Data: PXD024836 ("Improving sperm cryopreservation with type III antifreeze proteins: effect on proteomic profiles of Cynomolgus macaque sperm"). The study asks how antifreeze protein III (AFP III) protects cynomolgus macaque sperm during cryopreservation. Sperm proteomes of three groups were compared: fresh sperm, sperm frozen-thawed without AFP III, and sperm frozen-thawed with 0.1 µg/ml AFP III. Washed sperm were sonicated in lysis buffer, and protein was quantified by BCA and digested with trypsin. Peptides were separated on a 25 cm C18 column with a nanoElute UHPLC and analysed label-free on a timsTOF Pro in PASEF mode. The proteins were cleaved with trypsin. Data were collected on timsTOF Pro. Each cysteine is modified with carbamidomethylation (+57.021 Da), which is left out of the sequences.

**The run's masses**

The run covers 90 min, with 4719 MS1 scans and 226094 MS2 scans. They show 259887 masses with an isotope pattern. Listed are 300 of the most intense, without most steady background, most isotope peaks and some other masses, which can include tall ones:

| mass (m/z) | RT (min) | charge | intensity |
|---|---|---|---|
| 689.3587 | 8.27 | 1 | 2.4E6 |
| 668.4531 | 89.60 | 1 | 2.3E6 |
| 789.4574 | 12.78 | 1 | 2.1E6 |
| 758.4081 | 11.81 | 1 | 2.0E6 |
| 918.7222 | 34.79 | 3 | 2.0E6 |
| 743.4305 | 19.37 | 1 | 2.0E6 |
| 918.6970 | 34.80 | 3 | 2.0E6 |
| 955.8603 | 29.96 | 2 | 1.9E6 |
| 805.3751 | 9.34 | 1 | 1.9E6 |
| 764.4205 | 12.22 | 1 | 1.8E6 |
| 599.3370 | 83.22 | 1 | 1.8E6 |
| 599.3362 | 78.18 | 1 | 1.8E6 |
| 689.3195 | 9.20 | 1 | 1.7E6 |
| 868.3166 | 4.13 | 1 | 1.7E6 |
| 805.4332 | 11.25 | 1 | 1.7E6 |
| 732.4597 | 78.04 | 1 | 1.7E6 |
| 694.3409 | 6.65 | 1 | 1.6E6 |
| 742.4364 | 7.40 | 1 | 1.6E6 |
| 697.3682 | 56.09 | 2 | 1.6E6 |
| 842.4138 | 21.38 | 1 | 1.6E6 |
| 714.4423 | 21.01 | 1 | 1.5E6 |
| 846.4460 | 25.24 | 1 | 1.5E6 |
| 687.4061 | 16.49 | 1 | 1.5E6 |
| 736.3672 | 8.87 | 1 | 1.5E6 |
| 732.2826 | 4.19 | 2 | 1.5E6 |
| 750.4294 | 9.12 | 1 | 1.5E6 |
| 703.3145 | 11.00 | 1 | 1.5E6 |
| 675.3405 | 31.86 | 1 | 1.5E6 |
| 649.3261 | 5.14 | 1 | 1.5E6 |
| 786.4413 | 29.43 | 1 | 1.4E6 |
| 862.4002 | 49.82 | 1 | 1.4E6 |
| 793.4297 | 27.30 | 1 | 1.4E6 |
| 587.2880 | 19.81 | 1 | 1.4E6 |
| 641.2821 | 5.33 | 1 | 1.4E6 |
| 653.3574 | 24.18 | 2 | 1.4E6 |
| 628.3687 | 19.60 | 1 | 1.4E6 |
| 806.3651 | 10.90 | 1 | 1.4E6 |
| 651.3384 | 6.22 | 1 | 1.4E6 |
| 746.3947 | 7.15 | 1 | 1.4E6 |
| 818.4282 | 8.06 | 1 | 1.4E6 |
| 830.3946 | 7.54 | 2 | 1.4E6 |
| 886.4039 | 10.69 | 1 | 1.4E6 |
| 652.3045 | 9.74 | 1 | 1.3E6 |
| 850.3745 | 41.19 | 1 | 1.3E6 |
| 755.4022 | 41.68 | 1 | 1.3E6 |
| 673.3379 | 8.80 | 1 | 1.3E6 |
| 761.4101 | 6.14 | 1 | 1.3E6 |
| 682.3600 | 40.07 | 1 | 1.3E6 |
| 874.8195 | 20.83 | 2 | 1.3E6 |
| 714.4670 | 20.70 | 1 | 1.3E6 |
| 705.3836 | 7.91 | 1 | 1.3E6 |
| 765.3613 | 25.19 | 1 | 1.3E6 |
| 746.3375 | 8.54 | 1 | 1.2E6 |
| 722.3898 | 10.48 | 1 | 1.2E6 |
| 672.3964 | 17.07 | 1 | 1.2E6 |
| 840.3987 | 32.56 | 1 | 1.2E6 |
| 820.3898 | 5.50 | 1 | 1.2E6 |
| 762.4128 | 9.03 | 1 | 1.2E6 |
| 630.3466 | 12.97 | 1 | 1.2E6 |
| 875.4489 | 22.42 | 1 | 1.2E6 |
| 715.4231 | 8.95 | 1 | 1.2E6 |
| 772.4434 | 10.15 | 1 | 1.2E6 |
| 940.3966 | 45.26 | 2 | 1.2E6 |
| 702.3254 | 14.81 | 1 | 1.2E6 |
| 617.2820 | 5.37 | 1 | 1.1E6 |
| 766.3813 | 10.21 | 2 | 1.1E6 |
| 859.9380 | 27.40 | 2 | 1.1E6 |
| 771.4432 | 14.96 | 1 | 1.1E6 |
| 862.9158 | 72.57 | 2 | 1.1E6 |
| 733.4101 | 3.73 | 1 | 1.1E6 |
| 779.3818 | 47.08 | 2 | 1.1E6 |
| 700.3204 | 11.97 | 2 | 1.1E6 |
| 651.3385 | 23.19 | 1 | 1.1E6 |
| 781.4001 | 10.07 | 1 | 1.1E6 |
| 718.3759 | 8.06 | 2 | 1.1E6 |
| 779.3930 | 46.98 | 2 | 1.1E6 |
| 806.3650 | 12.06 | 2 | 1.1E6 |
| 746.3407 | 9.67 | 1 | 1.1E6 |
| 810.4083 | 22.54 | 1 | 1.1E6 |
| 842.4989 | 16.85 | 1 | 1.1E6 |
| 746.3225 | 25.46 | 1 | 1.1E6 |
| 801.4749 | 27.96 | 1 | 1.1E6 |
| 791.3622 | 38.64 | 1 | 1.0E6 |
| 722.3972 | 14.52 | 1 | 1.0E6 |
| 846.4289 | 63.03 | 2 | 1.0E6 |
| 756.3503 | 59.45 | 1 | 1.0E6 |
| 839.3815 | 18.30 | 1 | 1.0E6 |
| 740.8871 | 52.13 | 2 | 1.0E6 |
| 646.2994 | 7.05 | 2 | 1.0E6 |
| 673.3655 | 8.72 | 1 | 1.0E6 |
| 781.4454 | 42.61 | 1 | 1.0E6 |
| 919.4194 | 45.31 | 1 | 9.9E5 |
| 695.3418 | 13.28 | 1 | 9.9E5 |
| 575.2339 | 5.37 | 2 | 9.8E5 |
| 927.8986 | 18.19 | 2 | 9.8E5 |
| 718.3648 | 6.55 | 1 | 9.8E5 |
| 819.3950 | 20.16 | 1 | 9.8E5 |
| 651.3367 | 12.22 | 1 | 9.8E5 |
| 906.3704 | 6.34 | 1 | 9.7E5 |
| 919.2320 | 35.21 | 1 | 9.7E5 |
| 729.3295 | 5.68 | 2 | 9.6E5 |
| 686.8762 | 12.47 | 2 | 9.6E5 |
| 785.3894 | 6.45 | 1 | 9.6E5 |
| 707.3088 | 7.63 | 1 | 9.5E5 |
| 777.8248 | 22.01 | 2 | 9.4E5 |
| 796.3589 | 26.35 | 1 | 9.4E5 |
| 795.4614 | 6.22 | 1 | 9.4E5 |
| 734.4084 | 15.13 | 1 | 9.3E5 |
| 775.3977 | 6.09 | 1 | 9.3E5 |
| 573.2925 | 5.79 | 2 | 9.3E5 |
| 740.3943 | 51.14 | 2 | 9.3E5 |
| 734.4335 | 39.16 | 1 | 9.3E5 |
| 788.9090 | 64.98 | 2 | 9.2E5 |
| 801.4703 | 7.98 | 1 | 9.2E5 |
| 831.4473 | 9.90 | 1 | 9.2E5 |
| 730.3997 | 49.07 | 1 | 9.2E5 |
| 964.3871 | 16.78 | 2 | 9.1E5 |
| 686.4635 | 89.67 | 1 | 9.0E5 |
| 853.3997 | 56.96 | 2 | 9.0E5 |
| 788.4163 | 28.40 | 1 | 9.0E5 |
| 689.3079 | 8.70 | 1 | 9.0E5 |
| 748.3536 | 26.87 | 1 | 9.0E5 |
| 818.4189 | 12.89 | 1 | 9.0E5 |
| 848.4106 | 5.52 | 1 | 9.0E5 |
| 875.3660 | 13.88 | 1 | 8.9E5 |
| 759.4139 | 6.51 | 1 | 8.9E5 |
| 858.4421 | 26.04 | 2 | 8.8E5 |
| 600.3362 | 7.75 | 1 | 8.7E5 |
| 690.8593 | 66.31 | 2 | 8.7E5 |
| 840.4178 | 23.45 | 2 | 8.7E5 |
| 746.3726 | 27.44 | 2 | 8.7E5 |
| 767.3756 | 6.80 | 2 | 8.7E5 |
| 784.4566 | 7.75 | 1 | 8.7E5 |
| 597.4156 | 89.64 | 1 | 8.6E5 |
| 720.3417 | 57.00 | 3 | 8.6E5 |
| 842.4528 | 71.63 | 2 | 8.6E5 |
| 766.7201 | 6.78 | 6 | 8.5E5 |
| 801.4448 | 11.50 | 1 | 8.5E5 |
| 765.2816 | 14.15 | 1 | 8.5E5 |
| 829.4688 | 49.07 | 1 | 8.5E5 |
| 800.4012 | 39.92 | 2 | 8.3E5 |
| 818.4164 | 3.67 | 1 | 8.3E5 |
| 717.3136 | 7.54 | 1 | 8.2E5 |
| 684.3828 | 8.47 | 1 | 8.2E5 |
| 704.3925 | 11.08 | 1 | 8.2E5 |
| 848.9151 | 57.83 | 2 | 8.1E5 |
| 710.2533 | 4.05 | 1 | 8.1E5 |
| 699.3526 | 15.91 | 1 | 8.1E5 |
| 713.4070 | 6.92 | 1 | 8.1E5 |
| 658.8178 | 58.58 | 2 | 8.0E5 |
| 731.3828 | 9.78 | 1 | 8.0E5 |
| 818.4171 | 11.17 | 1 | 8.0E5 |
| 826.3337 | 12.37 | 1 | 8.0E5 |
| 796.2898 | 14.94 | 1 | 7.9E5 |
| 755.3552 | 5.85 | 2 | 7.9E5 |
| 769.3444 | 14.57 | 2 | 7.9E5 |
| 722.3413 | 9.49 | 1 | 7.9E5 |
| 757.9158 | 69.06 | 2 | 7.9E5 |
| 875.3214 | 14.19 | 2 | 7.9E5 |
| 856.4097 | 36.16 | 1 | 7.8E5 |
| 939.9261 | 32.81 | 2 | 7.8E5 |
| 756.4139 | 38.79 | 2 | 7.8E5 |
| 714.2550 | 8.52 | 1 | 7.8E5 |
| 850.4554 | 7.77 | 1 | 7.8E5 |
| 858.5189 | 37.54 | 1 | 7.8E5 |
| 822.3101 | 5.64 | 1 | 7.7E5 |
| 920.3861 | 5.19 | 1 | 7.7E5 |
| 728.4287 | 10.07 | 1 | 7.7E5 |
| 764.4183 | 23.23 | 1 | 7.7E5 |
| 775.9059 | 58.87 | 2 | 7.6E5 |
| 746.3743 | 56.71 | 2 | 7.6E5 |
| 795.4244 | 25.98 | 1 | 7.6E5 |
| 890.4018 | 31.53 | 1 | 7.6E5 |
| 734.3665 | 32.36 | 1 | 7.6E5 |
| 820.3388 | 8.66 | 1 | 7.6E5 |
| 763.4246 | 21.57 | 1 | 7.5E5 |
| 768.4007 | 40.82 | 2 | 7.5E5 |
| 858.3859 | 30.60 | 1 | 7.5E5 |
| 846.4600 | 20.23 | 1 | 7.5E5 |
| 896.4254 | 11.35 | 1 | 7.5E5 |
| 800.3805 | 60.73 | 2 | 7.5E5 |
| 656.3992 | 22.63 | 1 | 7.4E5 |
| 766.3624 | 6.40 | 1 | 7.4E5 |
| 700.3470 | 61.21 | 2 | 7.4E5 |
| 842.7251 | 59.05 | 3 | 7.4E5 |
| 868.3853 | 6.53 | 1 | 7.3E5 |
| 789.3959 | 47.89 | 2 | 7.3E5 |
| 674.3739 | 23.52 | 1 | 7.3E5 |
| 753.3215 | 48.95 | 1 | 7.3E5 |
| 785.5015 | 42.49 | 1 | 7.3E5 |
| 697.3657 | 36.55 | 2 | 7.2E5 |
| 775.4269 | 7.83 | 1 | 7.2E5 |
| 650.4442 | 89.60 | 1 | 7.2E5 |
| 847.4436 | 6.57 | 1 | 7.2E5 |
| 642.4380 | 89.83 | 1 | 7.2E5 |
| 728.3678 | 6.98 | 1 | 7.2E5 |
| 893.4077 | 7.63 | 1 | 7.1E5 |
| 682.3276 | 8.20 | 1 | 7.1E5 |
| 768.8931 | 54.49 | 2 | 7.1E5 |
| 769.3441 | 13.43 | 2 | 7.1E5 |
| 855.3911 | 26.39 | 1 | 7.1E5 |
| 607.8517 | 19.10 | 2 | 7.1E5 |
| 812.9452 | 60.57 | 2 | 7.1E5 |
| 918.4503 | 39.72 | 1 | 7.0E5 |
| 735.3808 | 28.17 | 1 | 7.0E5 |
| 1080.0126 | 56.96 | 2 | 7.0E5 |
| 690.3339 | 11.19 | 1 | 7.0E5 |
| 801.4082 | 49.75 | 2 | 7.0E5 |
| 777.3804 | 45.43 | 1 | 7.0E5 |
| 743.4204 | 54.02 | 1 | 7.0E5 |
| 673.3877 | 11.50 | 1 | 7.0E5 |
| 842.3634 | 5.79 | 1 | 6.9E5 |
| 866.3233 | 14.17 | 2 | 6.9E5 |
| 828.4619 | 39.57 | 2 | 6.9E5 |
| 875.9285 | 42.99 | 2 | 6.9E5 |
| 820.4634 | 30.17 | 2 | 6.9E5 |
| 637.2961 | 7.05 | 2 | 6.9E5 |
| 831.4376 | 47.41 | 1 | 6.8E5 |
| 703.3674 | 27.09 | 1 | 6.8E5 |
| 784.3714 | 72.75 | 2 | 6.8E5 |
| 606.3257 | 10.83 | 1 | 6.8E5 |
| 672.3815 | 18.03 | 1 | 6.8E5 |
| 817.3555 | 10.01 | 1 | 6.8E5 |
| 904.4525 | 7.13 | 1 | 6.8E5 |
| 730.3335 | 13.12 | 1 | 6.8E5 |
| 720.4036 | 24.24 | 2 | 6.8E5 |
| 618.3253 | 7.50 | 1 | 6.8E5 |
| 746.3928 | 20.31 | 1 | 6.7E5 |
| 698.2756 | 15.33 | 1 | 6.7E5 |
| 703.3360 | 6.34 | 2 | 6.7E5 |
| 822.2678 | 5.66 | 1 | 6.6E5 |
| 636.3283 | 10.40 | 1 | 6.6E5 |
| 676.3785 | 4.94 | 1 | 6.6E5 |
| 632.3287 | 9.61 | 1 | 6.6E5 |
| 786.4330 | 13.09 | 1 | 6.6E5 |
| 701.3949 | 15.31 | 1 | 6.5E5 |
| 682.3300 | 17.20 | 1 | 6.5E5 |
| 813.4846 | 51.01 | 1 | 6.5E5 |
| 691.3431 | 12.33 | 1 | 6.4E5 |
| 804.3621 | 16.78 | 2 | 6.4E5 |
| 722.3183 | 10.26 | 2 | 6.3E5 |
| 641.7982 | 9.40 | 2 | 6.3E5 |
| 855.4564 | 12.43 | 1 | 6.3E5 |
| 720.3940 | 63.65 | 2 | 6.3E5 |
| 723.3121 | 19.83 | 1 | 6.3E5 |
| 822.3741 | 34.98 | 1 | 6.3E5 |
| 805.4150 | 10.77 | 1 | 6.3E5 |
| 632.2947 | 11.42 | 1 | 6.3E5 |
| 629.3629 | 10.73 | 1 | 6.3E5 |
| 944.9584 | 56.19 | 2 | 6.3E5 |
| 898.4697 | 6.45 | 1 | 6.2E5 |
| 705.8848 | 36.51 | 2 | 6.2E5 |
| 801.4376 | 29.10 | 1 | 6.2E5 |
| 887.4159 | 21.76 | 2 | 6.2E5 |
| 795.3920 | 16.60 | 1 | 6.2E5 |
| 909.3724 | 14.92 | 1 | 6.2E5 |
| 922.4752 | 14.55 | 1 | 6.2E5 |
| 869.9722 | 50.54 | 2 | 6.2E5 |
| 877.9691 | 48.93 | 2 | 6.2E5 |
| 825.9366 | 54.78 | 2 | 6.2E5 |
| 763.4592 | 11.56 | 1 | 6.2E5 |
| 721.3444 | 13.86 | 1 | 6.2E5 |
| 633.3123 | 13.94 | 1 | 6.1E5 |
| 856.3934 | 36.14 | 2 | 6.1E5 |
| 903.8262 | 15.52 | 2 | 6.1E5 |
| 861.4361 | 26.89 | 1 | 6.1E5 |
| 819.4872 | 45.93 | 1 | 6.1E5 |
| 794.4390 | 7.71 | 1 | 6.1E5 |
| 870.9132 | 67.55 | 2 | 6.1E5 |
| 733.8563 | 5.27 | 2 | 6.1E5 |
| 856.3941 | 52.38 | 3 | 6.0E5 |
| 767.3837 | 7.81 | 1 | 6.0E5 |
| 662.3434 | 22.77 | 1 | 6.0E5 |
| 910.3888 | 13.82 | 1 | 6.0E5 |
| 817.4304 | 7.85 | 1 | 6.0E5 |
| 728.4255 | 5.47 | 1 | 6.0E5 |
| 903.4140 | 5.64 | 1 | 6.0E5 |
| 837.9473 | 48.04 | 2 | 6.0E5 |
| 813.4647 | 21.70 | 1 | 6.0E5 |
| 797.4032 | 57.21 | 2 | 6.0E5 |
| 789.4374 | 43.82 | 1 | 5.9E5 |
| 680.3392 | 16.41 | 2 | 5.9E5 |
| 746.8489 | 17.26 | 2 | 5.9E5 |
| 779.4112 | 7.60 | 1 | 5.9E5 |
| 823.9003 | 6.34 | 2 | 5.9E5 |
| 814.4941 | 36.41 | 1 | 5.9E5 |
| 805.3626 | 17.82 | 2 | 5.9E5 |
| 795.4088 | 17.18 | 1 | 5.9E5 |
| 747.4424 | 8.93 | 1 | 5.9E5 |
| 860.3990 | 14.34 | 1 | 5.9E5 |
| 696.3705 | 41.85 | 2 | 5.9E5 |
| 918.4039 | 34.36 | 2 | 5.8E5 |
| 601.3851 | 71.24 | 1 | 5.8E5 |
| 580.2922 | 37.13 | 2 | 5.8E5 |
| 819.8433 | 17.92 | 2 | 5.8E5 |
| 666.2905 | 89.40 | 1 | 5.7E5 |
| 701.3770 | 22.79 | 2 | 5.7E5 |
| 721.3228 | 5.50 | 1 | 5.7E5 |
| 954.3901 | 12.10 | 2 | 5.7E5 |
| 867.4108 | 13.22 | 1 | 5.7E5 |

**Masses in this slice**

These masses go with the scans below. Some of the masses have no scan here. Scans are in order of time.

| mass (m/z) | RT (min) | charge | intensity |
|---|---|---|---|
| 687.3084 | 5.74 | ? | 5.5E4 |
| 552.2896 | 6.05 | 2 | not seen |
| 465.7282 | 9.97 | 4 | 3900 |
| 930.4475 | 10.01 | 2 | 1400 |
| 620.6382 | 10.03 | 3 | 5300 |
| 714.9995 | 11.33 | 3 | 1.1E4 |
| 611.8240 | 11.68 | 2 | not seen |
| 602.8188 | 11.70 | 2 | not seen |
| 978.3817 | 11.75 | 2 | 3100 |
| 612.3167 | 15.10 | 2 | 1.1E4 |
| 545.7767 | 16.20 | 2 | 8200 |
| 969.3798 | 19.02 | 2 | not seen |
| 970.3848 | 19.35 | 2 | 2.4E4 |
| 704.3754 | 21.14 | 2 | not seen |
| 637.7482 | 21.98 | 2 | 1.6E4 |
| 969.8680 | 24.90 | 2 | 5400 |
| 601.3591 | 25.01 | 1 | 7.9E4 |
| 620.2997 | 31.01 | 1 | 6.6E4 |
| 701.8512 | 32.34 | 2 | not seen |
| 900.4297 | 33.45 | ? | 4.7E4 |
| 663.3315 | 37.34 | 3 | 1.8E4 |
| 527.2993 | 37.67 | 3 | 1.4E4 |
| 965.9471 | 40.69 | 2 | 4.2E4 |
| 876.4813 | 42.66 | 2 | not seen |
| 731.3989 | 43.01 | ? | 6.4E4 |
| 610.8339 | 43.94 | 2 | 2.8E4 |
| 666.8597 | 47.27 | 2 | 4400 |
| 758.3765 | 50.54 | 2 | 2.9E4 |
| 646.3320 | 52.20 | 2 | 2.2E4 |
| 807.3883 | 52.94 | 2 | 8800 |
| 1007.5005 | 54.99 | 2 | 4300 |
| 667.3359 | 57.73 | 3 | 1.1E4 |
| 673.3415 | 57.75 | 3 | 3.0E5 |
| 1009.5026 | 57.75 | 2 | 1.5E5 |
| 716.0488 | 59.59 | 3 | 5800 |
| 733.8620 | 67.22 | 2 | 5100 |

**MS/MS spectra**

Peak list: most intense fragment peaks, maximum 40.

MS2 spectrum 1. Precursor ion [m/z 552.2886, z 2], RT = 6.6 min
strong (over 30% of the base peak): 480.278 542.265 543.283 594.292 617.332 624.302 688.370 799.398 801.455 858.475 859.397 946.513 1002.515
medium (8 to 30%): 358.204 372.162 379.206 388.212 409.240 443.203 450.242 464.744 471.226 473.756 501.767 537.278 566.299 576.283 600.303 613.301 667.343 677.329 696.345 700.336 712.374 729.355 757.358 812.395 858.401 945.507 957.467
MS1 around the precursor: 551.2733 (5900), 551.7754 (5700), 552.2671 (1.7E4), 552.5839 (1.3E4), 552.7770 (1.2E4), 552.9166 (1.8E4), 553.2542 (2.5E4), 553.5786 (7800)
Peak assignments:
409.240  y(3)
480.278  y(4)
617.332  y(5)
688.370  y(6)
801.455  y(7)
858.475  y(8)
945.507  y(9)
1002.515  y(10)
501.767  y(10)^2+
624.302  b(7)
858.401  b(9)
957.467  b(10)
600.303  y(5)-NH3
464.744  y(9)-NH3^2+
677.329  b(8)-H2O
543.283  p-H2O^2+
372.162  internal HAY
379.206  internal GLAH
Likeliest peptide: TGSGLAHAYVK
Est. probability: 99%
Next best: none

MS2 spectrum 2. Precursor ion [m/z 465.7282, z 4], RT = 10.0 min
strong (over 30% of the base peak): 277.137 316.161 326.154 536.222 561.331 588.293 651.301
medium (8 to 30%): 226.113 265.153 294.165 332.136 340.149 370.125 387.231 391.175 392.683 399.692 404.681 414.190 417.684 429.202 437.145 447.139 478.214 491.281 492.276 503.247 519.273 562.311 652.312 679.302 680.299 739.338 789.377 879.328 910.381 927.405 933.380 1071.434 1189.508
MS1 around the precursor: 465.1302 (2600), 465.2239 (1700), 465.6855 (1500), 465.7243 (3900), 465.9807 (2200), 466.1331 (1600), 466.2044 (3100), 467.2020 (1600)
Peak assignments:
561.331  y(5)
294.165  b(2)
519.273  b(4)
679.302  b(5)
340.149  b(5)^2+
478.214  b(7)^2+
391.175  b(9)^3+
387.231  y(7)-NH3^2+
277.137  b(2)-NH3
404.681  b(6)-H2O^2+
491.281  a(4)
316.161  internal PAF
437.145  internal CFE
Likeliest peptide: HRPQCFEDTKPAFVK
Est. probability: 90%
Next best: none

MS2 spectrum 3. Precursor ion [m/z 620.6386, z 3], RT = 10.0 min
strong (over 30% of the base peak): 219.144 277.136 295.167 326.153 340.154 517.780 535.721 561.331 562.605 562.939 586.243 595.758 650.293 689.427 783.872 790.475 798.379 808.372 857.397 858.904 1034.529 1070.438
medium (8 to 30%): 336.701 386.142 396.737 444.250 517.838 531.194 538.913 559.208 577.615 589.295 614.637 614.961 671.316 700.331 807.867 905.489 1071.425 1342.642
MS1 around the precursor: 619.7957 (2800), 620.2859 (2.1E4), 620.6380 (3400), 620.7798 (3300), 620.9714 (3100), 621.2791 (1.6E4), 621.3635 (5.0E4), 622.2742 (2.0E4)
Peak assignments:
561.331  y(5)
689.427  y(6)
790.475  y(7)
905.489  y(8)
1034.529  y(9)
517.780  y(9)^2+
671.316  y(11)^2+
783.872  y(13)^2+
340.154  b(5)^2+
1070.438  b(8)
535.721  b(8)^2+
586.243  b(9)^2+
650.293  b(10)^2+
807.867  b(13)^2+
857.397  b(14)^2+
336.701  y(6)-NH3^2+
444.250  y(8)-H2O^2+
277.136  b(2)-NH3
808.372  b(6)-H2O
614.637  p-H2O^3+
614.961  p-NH3^3+
386.142  internal PQC
Likeliest peptide: HRPQCFEDTKPAFVK
Est. probability: 99%
Next best: none

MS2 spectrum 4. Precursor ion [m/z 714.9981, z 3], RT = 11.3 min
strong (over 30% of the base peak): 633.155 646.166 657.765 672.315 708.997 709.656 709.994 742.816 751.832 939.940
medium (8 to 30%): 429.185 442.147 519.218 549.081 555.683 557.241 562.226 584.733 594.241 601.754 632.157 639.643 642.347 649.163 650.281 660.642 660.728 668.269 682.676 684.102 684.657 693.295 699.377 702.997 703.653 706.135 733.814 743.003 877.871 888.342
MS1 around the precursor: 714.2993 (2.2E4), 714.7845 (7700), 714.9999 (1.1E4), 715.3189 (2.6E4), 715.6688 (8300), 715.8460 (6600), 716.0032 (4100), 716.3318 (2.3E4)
Peak assignments:
642.347  y(6)
699.377  y(7)
672.315  y(18)^3+
429.185  b(3)
557.241  b(4)
888.342  b(7)
601.754  b(10)^2+
668.269  b(5)-H2O
657.765  b(11)-NH3^2+
742.816  b(13)-NH3^2+
708.997  p-H2O^3+
Likeliest peptide: QHYQESDKGEELGPGNVQK
Est. probability: 80%
Next best: anything else - 20%

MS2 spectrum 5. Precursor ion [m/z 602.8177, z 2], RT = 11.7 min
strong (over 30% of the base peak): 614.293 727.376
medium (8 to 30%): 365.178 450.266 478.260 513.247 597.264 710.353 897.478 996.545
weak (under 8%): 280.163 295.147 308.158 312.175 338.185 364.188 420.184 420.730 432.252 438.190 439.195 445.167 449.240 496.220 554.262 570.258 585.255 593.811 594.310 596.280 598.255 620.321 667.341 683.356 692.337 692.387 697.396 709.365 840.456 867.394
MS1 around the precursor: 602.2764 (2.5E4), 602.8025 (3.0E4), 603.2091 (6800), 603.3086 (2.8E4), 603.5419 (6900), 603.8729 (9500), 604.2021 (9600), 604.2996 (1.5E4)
Peak assignments:
312.175  y(2)
513.247  y(4)
614.293  y(5)
727.376  y(6)
364.188  y(6)^2+
840.456  y(7)
420.730  y(7)^2+
897.478  y(8)
449.240  y(8)^2+
996.545  y(9)
308.158  b(3)
365.178  b(4)
478.260  b(5)
692.387  b(7)
295.147  y(2)-NH3
496.220  y(4)-NH3
596.280  y(5)-H2O
597.264  y(5)-NH3
709.365  y(6)-H2O
710.353  y(6)-NH3
280.163  a(3)
450.266  a(5)
593.811  p-H2O^2+
594.310  p-NH3^2+
Likeliest peptide: [Glu->pyro-Glu]-EPVGILTSNHR
Est. probability: 75%
Next best: anything else - 25%

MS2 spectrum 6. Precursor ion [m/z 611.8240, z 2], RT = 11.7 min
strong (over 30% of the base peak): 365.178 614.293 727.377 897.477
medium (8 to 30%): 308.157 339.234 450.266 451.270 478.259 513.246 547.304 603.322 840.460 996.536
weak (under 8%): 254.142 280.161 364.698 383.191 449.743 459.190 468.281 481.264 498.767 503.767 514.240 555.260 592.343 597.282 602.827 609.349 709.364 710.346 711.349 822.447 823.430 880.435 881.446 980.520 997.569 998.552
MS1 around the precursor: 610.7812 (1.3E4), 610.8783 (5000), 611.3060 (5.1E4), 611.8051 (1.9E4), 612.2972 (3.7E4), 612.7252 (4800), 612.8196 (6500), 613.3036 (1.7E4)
Peak assignments:
513.246  y(4)
614.293  y(5)
727.377  y(6)
840.460  y(7)
897.477  y(8)
547.304  y(10)^2+
383.191  b(4)
609.349  b(6)
709.364  y(6)-H2O
710.346  y(6)-NH3
822.447  y(7)-H2O
823.430  y(7)-NH3
308.157  b(3)-H2O
365.178  b(4)-H2O
478.259  b(5)-H2O
Likeliest peptide: EPVGILTSNHR
Est. probability: 99%
Next best: none

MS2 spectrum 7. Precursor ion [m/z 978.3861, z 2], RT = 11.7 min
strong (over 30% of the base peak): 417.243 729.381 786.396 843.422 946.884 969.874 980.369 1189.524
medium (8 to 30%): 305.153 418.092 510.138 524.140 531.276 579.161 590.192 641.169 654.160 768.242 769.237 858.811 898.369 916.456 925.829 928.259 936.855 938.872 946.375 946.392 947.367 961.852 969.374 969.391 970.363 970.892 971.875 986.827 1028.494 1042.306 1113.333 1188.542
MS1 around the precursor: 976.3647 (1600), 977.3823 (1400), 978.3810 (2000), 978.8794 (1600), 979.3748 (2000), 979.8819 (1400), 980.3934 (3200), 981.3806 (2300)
Peak assignments:
417.243  y(3)
531.276  y(4)
729.381  y(6)
786.396  y(7)
843.422  y(8)
1028.494  y(10)
1188.542  y(11)
898.369  y(16)^2+
768.242  b(6)
928.259  b(7)
1042.306  b(8)
1113.333  b(9)
418.092  b(3)-NH3
969.391  p-H2O^2+
969.874  p-NH3^2+
Likeliest peptide: CCNSM[Oxidation]VCNAGGPTNLER
Est. probability: 99%
Next best: none

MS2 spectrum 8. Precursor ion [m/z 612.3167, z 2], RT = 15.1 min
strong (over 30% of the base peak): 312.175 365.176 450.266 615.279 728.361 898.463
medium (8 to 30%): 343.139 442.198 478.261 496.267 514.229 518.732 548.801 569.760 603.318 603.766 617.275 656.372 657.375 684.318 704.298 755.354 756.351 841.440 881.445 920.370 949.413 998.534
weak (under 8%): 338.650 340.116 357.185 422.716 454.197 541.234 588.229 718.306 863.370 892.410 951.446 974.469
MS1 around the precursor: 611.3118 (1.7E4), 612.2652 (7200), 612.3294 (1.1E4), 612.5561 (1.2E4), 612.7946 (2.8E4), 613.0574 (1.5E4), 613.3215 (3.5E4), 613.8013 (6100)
Against scan 6, this peptide measures about 0.99 Da heavier. Shifted by that mass: that scan's y(4) to 514.229, y(5) to 615.279, y(6) to 728.361, y(7) to 841.440, y(8) to 898.463.
Peak assignments:
312.175  y(2)
514.229  y(4)
615.279  y(5)
728.361  y(6)
841.440  y(7)
898.463  y(8)
496.267  b(5)
881.445  y(8)-NH3
365.176  b(4)-H2O
478.261  b(5)-H2O
603.318  p-H2O^2+
Likeliest peptide: EPVGILTSN[Deamidated]HR
Est. probability: 99%
Next best: none

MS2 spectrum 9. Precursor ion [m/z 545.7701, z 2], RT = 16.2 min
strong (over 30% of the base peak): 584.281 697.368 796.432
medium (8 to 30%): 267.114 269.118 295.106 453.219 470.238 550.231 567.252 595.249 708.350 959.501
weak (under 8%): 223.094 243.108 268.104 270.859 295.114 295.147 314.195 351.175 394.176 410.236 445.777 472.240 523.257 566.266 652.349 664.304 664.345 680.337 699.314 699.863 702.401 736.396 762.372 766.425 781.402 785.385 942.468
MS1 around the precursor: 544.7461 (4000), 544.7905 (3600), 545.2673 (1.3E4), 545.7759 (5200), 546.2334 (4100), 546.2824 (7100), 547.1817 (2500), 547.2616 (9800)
Peak assignments:
470.238  y(4)
584.281  y(5)
697.368  y(6)
796.432  y(7)
959.501  y(8)
295.114  b(2)
394.176  b(3)
708.350  b(6)
295.147  y(2)-NH3
453.219  y(4)-NH3
566.266  y(5)-H2O
567.252  y(5)-NH3
680.337  y(6)-NH3
942.468  y(8)-NH3
267.114  a(2)
Likeliest peptide: MYVINSAHR
Est. probability: 99%
Next best: none

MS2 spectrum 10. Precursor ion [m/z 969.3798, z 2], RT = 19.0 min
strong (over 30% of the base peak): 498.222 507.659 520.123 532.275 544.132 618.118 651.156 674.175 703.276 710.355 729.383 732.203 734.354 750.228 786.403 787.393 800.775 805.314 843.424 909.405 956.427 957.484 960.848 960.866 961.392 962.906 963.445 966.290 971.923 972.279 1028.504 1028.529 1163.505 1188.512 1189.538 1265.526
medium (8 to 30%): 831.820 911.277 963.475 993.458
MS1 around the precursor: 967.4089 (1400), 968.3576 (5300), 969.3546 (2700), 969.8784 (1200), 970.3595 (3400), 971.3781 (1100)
Peak assignments:
729.383  y(6)
786.403  y(7)
843.424  y(8)
1028.504  y(10)
651.156  b(5)
750.228  b(6)
960.866  p-NH3^2+
Likeliest peptide: CCNS[Dehydrated]M[Oxidation]VCNAGGPTNLER
Est. probability: 40%
Next best: anything else - 60%

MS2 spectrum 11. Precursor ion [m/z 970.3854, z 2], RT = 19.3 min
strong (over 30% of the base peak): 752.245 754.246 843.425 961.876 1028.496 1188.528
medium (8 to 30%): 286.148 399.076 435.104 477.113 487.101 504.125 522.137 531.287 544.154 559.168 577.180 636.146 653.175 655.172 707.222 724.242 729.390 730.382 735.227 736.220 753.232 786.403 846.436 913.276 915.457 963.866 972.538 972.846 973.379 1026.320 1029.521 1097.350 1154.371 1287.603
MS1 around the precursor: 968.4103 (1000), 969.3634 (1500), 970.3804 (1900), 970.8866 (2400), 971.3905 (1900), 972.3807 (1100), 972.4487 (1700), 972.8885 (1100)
Against scan 7, the neutral mass is about 16.00 Da lighter. Recurring here: scan 7's y(4), y(6), y(7), y(8), y(10) and y(11). Shifted by that mass: scan 7's b(6) to 752.245, b(8) to 1026.320, b(9) to 1097.350.
Peak assignments:
531.287  y(4)
729.390  y(6)
786.403  y(7)
843.425  y(8)
1028.496  y(10)
1188.528  y(11)
1287.603  y(12)
435.104  b(3)
522.137  b(4)
653.175  b(5)
752.245  b(6)
1026.320  b(8)
1097.350  b(9)
1154.371  b(10)
286.148  y(2)-H2O
504.125  b(4)-H2O
636.146  b(5)-NH3
735.227  b(6)-NH3
961.876  p-NH3^2+
Likeliest peptide: CCNSMVCNAGGPTNLER
Est. probability: 99%
Next best: none

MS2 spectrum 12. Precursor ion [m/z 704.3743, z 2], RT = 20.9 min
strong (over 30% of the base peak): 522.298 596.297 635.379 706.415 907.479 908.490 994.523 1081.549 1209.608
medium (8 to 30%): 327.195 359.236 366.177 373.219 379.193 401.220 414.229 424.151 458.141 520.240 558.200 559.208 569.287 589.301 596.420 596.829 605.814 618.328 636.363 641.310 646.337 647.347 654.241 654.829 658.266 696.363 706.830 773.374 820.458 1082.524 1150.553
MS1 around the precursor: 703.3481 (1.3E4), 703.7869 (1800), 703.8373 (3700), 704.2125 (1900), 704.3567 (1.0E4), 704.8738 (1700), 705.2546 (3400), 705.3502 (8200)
Peak assignments:
359.236  y(3)
522.298  y(4)
635.379  y(5)
706.415  y(6)
820.458  y(7)
994.523  y(9)
1081.549  y(10)
1209.608  y(11)
414.229  b(4)
773.374  b(8)
596.297  y(11)-H2O^2+
Likeliest peptide: VVQSSSNAIYLAR
Est. probability: 99%
Next best: none

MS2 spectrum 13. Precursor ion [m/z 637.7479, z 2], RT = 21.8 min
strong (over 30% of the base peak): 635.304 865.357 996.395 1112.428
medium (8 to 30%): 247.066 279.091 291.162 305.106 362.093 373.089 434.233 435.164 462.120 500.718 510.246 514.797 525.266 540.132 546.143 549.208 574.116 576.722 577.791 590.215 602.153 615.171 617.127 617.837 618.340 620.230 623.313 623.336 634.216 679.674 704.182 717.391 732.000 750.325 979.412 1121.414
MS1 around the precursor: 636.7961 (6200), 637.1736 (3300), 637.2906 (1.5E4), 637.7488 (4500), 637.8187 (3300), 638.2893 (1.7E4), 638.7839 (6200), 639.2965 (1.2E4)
Peak assignments:
434.233  y(3)
635.304  y(5)
865.357  y(7)
996.395  y(8)
Likeliest peptide: YDMDDNSWTK
Est. probability: 90%
Next best: none

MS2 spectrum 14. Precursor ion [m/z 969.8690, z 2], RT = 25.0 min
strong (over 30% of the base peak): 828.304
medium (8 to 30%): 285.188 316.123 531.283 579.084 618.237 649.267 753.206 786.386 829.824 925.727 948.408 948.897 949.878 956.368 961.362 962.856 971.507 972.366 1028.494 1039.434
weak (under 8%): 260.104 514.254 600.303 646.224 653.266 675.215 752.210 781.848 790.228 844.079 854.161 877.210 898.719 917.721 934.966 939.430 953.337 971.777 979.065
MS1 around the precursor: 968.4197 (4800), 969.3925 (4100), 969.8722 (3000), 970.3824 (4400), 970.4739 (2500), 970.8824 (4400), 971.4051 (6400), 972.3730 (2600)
Peak assignments:
531.283  y(4)
1028.494  y(10)
514.254  y(4)-NH3
961.362  p-NH3^2+
Likeliest peptide: CCN[Ammonia-loss]SM[Oxidation]VCNAGGPTNLER
Est. probability: 10%
Next best: CCNSM[Oxidation]VCN[Ammonia-loss]AGGPTNLER - 10%; CCNSM[Oxidation]VCNAGGPTN[Ammonia-loss]LER - 5%; anything else - 75%
The peaks do not settle the modification site.

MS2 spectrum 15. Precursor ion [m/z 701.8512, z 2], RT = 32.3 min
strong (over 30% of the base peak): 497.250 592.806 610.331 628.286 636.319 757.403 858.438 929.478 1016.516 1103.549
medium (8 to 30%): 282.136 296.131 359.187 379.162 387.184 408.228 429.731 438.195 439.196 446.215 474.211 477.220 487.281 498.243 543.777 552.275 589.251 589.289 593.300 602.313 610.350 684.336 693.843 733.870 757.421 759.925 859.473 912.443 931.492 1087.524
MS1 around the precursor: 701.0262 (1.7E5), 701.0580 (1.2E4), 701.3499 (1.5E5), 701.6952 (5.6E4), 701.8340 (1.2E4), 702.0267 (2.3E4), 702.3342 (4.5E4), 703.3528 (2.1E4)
Peak assignments:
497.250  y(5)
610.350  y(6)
757.403  y(7)
858.438  y(8)
429.731  y(8)^2+
929.478  y(9)
1016.516  y(10)
1103.549  y(11)
552.275  y(11)^2+
387.184  b(4)
474.211  b(5)
912.443  y(9)-NH3
543.777  y(11)-NH3^2+
592.806  y(12)-H2O^2+
593.300  y(12)-NH3^2+
636.319  y(13)-H2O^2+
282.136  b(3)-H2O
628.286  b(7)-H2O
359.187  a(4)
Likeliest peptide: [Acetyl]-ASVSSATFLGHGAR
Est. probability: 99%
Next best: none

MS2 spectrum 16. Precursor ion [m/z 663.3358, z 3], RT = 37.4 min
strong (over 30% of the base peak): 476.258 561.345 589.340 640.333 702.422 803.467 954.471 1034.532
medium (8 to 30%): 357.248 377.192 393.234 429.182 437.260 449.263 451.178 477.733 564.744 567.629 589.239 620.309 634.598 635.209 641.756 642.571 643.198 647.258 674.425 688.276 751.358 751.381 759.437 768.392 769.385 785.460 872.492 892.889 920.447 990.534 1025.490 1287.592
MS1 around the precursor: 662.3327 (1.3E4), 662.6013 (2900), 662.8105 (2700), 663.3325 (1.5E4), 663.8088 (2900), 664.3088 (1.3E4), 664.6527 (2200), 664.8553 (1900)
Peak assignments:
640.333  y(5)
768.392  y(6)
954.471  y(7)
477.733  y(7)^2+
377.192  b(3)
476.258  b(4)
589.340  b(5)
702.422  b(6)
803.467  b(7)
1034.532  b(9)
751.358  y(6)-NH3
785.460  b(7)-H2O
393.234  b(7)-H2O^2+
561.345  a(5)
674.425  a(6)
429.182  internal WQN
Likeliest peptide: RGYVLITCAWQNEIHK
Est. probability: 99%
Next best: none

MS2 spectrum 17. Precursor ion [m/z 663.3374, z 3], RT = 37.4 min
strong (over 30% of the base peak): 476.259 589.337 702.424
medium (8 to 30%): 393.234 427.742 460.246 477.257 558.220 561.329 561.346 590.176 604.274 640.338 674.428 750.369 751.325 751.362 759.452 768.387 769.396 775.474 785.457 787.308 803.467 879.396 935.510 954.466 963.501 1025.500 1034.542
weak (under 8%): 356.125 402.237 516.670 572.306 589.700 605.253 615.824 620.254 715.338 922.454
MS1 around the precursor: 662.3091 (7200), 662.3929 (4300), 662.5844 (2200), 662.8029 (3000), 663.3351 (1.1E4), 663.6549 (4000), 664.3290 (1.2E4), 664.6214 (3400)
The same precursor as scan 16 and at about the same time. The peaks in common include that scan's b(4), b(5), b(6), b(7), b(9), y(5), y(6) and y(7).
Peak assignments:
640.338  y(5)
768.387  y(6)
954.466  y(7)
1025.500  y(8)
476.259  b(4)
589.337  b(5)
702.424  b(6)
803.467  b(7)
402.237  b(7)^2+
963.501  b(8)
1034.542  b(9)
750.369  y(6)-H2O
751.362  y(6)-NH3
572.306  b(5)-NH3
785.457  b(7)-H2O
393.234  b(7)-H2O^2+
561.346  a(5)
674.428  a(6)
775.474  a(7)
558.220  internal WQNE
Likeliest peptide: RGYVLITCAWQNEIHK
Est. probability: 99%
Next best: none

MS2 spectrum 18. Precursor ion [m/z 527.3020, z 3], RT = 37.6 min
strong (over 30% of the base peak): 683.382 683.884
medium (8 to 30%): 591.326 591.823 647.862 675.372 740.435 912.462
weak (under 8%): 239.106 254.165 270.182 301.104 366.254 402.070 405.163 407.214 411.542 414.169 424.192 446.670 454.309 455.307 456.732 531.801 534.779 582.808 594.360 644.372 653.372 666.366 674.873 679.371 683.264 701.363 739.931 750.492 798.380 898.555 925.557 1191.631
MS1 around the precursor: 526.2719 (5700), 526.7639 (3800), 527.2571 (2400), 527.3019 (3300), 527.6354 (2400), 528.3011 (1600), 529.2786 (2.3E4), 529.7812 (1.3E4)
Peak assignments:
701.363  y(5)
912.462  y(7)
456.732  y(7)^2+
534.779  y(8)^2+
591.326  y(9)^2+
647.862  y(10)^2+
683.382  y(11)^2+
739.931  y(12)^2+
424.192  y(3)-NH3
798.380  y(6)-NH3
582.808  y(9)-NH3^2+
674.873  y(11)-NH3^2+
414.169  internal FHE
454.309  internal ALLR
591.823  y(9)^2+ isotope
683.884  y(11)^2+ isotope
Likeliest peptide: TLALLRPNLFHER
Est. probability: 99%
Next best: none

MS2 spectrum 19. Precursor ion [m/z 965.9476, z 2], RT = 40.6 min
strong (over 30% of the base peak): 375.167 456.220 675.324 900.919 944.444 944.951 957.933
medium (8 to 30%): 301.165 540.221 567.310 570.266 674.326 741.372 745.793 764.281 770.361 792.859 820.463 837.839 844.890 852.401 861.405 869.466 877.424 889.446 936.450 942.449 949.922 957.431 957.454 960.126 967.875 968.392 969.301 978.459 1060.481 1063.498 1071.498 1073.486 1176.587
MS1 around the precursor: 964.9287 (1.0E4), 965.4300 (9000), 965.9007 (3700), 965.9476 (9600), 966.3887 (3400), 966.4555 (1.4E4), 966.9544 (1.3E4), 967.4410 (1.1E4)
Peak assignments:
375.167  y(3)
674.326  y(6)
456.220  b(4)
570.266  b(5)
741.372  b(6)
1071.498  b(9)
770.361  b(13)-NH3^2+
957.431  p-NH3^2+
Likeliest peptide: MPINNK[Carbamyl]MAQWGNKPVC
Est. probability: 25%
Next best: MPINNKMAQWGNK[Carbamyl]PVC - 10%; anything else - 65%
The peaks do not settle the modification site.

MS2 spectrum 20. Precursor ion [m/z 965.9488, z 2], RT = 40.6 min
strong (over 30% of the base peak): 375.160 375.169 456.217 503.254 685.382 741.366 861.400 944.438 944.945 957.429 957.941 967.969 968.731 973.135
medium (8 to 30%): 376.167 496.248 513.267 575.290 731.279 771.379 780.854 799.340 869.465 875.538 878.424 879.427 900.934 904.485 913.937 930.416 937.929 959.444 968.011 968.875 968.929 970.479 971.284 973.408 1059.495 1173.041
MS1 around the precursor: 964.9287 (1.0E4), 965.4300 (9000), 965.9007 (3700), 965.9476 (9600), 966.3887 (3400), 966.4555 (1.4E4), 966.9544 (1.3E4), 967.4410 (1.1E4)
Peak assignments: none
Likeliest peptide: none found

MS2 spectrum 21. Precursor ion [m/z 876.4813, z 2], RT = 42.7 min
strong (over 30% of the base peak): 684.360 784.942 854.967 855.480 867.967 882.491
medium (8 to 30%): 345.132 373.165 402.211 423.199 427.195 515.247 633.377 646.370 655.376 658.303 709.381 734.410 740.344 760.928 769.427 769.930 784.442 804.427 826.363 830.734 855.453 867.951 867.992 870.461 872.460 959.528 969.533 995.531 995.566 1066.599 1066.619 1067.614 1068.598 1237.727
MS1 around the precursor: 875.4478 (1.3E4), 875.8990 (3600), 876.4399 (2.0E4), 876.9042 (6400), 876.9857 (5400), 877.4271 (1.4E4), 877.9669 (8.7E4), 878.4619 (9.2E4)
Peak assignments:
684.360  y(6)
882.491  y(8)
995.566  y(9)
1066.619  y(10)
1237.727  y(11)
769.427  y(15)^2+
373.165  b(4)
515.247  b(6)
870.461  b(9)
969.533  b(10)
1068.598  b(11)
646.370  y(12)-NH3^2+
760.928  y(15)-NH3^2+
740.344  b(8)-NH3
867.967  p-NH3^2+
1067.614  y(10) isotope
Likeliest peptide: VDASAAK[Carbamyl]AIVVHGTELK
Est. probability: 35%
Next best: anything else - 65%

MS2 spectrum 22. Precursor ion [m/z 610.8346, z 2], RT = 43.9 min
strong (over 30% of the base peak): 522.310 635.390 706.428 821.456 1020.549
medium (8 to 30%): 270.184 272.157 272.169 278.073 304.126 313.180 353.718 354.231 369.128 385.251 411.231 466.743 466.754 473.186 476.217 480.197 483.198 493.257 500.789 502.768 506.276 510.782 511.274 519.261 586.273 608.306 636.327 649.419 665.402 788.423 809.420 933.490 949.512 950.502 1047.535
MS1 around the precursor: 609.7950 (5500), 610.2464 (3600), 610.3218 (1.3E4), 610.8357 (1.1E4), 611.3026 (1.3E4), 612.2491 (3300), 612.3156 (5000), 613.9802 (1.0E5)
Peak assignments:
272.169  y(2)
385.251  y(3)
522.310  y(4)
635.390  y(5)
706.428  y(6)
353.718  y(6)^2+
821.456  y(7)
411.231  y(7)^2+
1020.549  y(9)
510.782  y(9)^2+
272.157  b(3)
586.273  b(6)
949.512  b(9)
466.743  b(9)-NH3^2+
Likeliest peptide: SIAQDALHIPR
Est. probability: 99%
Next best: none

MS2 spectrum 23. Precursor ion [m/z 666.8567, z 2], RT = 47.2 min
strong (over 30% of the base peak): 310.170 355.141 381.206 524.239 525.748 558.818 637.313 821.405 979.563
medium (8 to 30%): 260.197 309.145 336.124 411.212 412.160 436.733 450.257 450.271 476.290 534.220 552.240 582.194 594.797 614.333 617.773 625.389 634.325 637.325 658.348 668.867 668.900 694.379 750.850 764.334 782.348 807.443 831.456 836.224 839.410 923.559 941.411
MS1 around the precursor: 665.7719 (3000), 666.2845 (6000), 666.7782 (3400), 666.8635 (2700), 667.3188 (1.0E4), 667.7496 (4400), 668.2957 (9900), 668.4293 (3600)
Peak assignments:
310.170  y(2)
381.206  y(3)
979.563  y(9)
558.818  y(10)^2+
524.239  b(5)
637.325  b(6)
839.410  b(8)
614.333  y(11)-H2O^2+
336.124  b(3)-H2O
821.405  b(8)-H2O
Likeliest peptide: SEHGLLTTIAYK
Est. probability: 99%
Next best: none

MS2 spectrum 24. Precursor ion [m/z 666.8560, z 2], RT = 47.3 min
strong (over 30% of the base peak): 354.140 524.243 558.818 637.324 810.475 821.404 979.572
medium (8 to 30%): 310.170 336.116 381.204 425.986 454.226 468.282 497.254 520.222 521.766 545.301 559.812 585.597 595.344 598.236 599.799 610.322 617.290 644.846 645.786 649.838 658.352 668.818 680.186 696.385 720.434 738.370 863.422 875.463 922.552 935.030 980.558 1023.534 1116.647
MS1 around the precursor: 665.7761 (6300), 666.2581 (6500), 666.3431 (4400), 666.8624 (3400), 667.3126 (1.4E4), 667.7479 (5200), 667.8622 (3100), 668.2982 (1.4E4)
Same precursor as scan 23 and at about the same time. Recurring here: that scan's b(5), b(6), y(2), y(9) and y(10)^2+.
Peak assignments:
310.170  y(2)
595.344  y(5)
696.385  y(6)
922.552  y(8)
979.572  y(9)
558.818  y(10)^2+
354.140  b(3)
524.243  b(5)
637.324  b(6)
738.370  b(7)
1023.534  b(10)
821.404  b(8)-H2O
Likeliest peptide: SEHGLLTTIAYK
Est. probability: 99%
Next best: none

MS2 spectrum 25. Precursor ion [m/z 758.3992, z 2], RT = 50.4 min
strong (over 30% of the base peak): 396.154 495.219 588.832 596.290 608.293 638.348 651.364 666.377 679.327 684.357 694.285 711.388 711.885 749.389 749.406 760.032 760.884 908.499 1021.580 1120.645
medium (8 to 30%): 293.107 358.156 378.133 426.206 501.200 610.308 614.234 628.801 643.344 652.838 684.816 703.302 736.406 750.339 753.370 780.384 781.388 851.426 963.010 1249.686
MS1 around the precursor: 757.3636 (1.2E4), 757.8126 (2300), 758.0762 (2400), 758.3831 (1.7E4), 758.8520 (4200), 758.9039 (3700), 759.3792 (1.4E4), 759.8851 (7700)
Peak assignments:
736.406  y(6)
908.499  y(8)
1021.580  y(9)
1120.645  y(10)
1249.686  y(11)
396.154  b(3)
495.219  b(4)
608.293  b(5)
679.327  b(6)
780.384  b(7)
851.426  b(8)
426.206  b(8)^2+
628.801  b(11)^2+
378.133  b(3)-H2O
749.406  p-H2O^2+
358.156  internal EEV
Likeliest peptide: HEEVIATAYEIIK
Est. probability: 99%
Next best: none

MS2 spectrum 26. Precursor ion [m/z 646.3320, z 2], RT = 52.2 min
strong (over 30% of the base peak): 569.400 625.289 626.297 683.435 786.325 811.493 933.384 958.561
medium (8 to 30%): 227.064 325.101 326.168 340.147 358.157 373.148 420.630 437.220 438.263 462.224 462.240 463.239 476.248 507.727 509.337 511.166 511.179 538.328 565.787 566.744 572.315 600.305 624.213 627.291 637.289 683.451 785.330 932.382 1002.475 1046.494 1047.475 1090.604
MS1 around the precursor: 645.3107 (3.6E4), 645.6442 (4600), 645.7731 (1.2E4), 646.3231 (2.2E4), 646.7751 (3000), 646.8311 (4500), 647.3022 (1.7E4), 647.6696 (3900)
Peak assignments:
569.400  y(5)
683.451  y(6)
811.493  y(7)
958.561  y(8)
1046.494  b(9)
Likeliest peptide: DSMFQNPLIVK
Est. probability: 99%
Next best: none

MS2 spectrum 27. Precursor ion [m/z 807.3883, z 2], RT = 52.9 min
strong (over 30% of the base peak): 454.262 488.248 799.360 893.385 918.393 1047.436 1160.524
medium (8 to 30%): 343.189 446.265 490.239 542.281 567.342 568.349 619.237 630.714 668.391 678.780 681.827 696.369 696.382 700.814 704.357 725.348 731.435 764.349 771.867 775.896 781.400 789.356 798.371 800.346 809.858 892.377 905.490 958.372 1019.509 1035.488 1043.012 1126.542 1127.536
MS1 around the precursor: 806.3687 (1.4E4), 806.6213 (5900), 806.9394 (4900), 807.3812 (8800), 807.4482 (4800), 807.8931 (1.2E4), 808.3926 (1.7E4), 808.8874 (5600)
Peak assignments:
488.248  y(4)
789.356  y(6)
918.393  y(7)
1047.436  y(8)
1160.524  y(9)
771.867  y(13)^2+
454.262  b(5)
567.342  b(6)
696.382  b(7)
1126.542  b(10)
668.391  a(7)
798.371  p-H2O^2+
Likeliest peptide: APATLLEEWDPM[Oxidation]PK
Est. probability: 85%
Next best: anything else - 15%

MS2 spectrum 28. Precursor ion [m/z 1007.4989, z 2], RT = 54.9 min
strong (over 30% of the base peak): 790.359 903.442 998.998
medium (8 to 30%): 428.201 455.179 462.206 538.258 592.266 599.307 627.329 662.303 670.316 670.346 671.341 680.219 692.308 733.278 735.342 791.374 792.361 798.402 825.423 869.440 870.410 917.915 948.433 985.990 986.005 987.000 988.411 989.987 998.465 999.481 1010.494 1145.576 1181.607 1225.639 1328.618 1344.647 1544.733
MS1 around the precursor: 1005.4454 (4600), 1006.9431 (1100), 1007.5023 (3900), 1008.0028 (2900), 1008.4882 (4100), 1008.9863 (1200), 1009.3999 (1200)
Peak assignments:
662.303  y(6)
790.359  y(8)
903.442  y(9)
1145.576  y(11)
1344.647  y(13)
599.307  b(5)
670.346  b(6)
798.402  b(7)
869.440  b(8)
998.998  p-NH3^2+
Likeliest peptide: ANLEK[Carbamyl]AQAELLGAADEATR
Est. probability: 40%
Next best: anything else - 60%

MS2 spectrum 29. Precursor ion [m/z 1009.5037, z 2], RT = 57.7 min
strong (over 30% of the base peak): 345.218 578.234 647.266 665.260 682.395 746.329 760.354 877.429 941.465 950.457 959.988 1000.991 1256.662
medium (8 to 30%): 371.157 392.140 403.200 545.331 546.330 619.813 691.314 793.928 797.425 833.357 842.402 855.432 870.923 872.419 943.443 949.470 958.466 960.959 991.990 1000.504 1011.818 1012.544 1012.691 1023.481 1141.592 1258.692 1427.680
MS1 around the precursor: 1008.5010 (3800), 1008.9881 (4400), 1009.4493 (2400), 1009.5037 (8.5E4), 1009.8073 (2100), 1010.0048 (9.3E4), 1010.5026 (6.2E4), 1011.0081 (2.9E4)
Peak assignments:
345.218  y(3)
545.331  y(5)
682.395  y(6)
797.425  y(7)
941.465  y(9)
1141.592  y(11)
959.988  y(18)^2+
578.234  b(5)
665.260  b(6)
877.429  b(8)
647.266  b(6)-H2O
746.329  b(7)-H2O
1000.504  p-H2O^2+
1000.991  p-NH3^2+
392.140  internal FED
Likeliest peptide: VSFEDSVISLSGDHSIIGR
Est. probability: 90%
Next best: none

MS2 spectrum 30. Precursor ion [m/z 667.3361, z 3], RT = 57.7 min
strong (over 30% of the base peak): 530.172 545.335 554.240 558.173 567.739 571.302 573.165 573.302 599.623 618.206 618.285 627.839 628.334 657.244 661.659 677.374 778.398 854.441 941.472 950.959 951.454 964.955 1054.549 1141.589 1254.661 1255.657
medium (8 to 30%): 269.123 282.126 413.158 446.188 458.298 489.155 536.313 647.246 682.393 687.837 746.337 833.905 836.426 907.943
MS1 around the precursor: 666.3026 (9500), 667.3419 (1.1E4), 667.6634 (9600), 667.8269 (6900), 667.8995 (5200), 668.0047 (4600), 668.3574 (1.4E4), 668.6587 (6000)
Relative to scan 29, the neutral mass is about 18.01 Da lighter. Shared peaks include scan 29's y(5), y(6), y(9) and y(11).
Peak assignments:
458.298  y(4)
545.335  y(5)
682.393  y(6)
854.441  y(8)
941.472  y(9)
1054.549  y(10)
1141.589  y(11)
571.302  y(11)^2+
1254.661  y(12)
627.839  y(12)^2+
677.374  y(13)^2+
778.398  y(15)^2+
833.905  y(16)^2+
950.959  y(18)^2+
746.337  b(7)
836.426  y(8)-H2O
661.659  p-NH3^3+
951.454  y(18)^2+ isotope
1255.657  y(12) isotope
Likeliest peptide: VSFE[Dehydrated]DSVISLSGDHSIIGR
Est. probability: 60%
Next best: VS[Dehydrated]FEDSVISLSGDHSIIGR - 20%; anything else - 20%
The peaks do not settle the modification site.

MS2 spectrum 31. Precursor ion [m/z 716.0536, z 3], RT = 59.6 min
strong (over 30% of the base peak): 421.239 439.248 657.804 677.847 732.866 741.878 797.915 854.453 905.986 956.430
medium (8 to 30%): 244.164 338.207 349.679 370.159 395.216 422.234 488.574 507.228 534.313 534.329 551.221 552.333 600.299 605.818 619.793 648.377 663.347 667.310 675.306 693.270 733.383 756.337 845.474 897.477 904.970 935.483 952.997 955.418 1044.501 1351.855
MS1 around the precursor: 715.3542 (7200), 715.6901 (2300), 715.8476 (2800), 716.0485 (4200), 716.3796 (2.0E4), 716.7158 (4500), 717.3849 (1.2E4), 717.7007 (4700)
Peak assignments:
244.164  y(2)
797.915  y(15)^2+
854.453  y(16)^2+
904.970  y(17)^2+
338.207  b(3)
439.248  b(4)
552.333  b(5)
732.866  y(14)-NH3^2+
845.474  y(16)-H2O^2+
952.997  y(18)-NH3^2+
421.239  b(4)-H2O
534.329  b(5)-H2O
663.347  b(13)-NH3^2+
Likeliest peptide: [Glu->pyro-Glu]-EILTLLQGVHQGAGFQDIPK
Est. probability: 40%
Next best: anything else - 60%

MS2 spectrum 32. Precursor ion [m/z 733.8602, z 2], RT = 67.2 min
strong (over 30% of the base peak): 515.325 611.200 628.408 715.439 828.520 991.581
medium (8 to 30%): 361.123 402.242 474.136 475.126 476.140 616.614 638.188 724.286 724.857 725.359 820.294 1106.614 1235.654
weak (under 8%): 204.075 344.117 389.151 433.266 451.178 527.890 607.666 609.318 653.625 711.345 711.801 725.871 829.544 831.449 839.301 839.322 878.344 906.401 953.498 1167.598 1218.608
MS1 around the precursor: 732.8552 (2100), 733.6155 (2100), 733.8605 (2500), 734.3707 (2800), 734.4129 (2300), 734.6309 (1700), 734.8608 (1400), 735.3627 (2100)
Peak assignments:
402.242  y(3)
515.325  y(4)
628.408  y(5)
715.439  y(6)
828.520  y(7)
991.581  y(8)
1106.614  y(9)
1235.654  y(10)
476.140  b(4)
839.322  b(7)
1218.608  y(10)-NH3
609.318  y(10)-H2O^2+
204.075  a(2)
724.857  p-H2O^2+
725.359  p-NH3^2+
Likeliest peptide: CAEDYLSLILNR
Est. probability: 99%
Next best: none

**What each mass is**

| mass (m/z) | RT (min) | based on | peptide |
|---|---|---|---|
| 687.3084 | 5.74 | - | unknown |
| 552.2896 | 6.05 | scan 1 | TGSGLAHAYVK |
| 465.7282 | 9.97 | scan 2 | HRPQCFEDTKPAFVK |
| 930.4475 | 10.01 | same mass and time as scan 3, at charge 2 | HRPQCFEDTKPAFVK |
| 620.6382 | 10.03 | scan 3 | HRPQCFEDTKPAFVK |
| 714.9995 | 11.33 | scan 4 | QHYQESDKGEELGPGNVQK (uncertain) |
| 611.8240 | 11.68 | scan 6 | EPVGILTSNHR |
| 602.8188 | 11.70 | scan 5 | [Glu->pyro-Glu]-EPVGILTSNHR (uncertain) |
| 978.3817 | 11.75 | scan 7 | CCNSM[Oxidation]VCNAGGPTNLER |
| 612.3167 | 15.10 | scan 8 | EPVGILTSN[Deamidated]HR |
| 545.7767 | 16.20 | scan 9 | MYVINSAHR |
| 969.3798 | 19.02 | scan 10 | CCNS[Dehydrated]M[Oxidation]VCNAGGPTNLER (only a guess) |
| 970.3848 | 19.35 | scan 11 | CCNSMVCNAGGPTNLER |
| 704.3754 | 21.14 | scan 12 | VVQSSSNAIYLAR |
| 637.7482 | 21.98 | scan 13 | YDMDDNSWTK |
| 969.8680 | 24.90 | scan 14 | CCN[Ammonia-loss]SM[Oxidation]VCNAGGPTNLER (only a guess) |
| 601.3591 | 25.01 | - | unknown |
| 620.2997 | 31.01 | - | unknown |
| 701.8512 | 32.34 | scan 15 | [Acetyl]-ASVSSATFLGHGAR |
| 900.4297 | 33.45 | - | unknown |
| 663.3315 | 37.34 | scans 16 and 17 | RGYVLITCAWQNEIHK |
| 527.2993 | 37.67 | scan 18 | TLALLRPNLFHER |
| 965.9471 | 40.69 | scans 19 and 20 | MPINNK[Carbamyl]MAQWGNKPVC (only a guess) |
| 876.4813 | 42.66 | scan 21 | VDASAAK[Carbamyl]AIVVHGTELK (only a guess) |
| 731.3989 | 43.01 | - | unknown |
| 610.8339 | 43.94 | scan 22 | SIAQDALHIPR |
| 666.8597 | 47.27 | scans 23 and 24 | SEHGLLTTIAYK |
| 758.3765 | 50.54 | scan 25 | HEEVIATAYEIIK |
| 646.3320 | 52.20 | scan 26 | DSMFQNPLIVK |
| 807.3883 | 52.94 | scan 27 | APATLLEEWDPM[Oxidation]PK |
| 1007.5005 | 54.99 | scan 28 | ANLEK[Carbamyl]AQAELLGAADEATR (only a guess) |
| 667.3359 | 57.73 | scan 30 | VSFE[Dehydrated]DSVISLSGDHSIIGR (uncertain) |
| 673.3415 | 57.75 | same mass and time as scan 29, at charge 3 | VSFEDSVISLSGDHSIIGR |
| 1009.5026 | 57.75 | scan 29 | VSFEDSVISLSGDHSIIGR |
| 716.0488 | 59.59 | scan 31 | [Glu->pyro-Glu]-EILTLLQGVHQGAGFQDIPK (only a guess) |
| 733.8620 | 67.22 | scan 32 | CAEDYLSLILNR |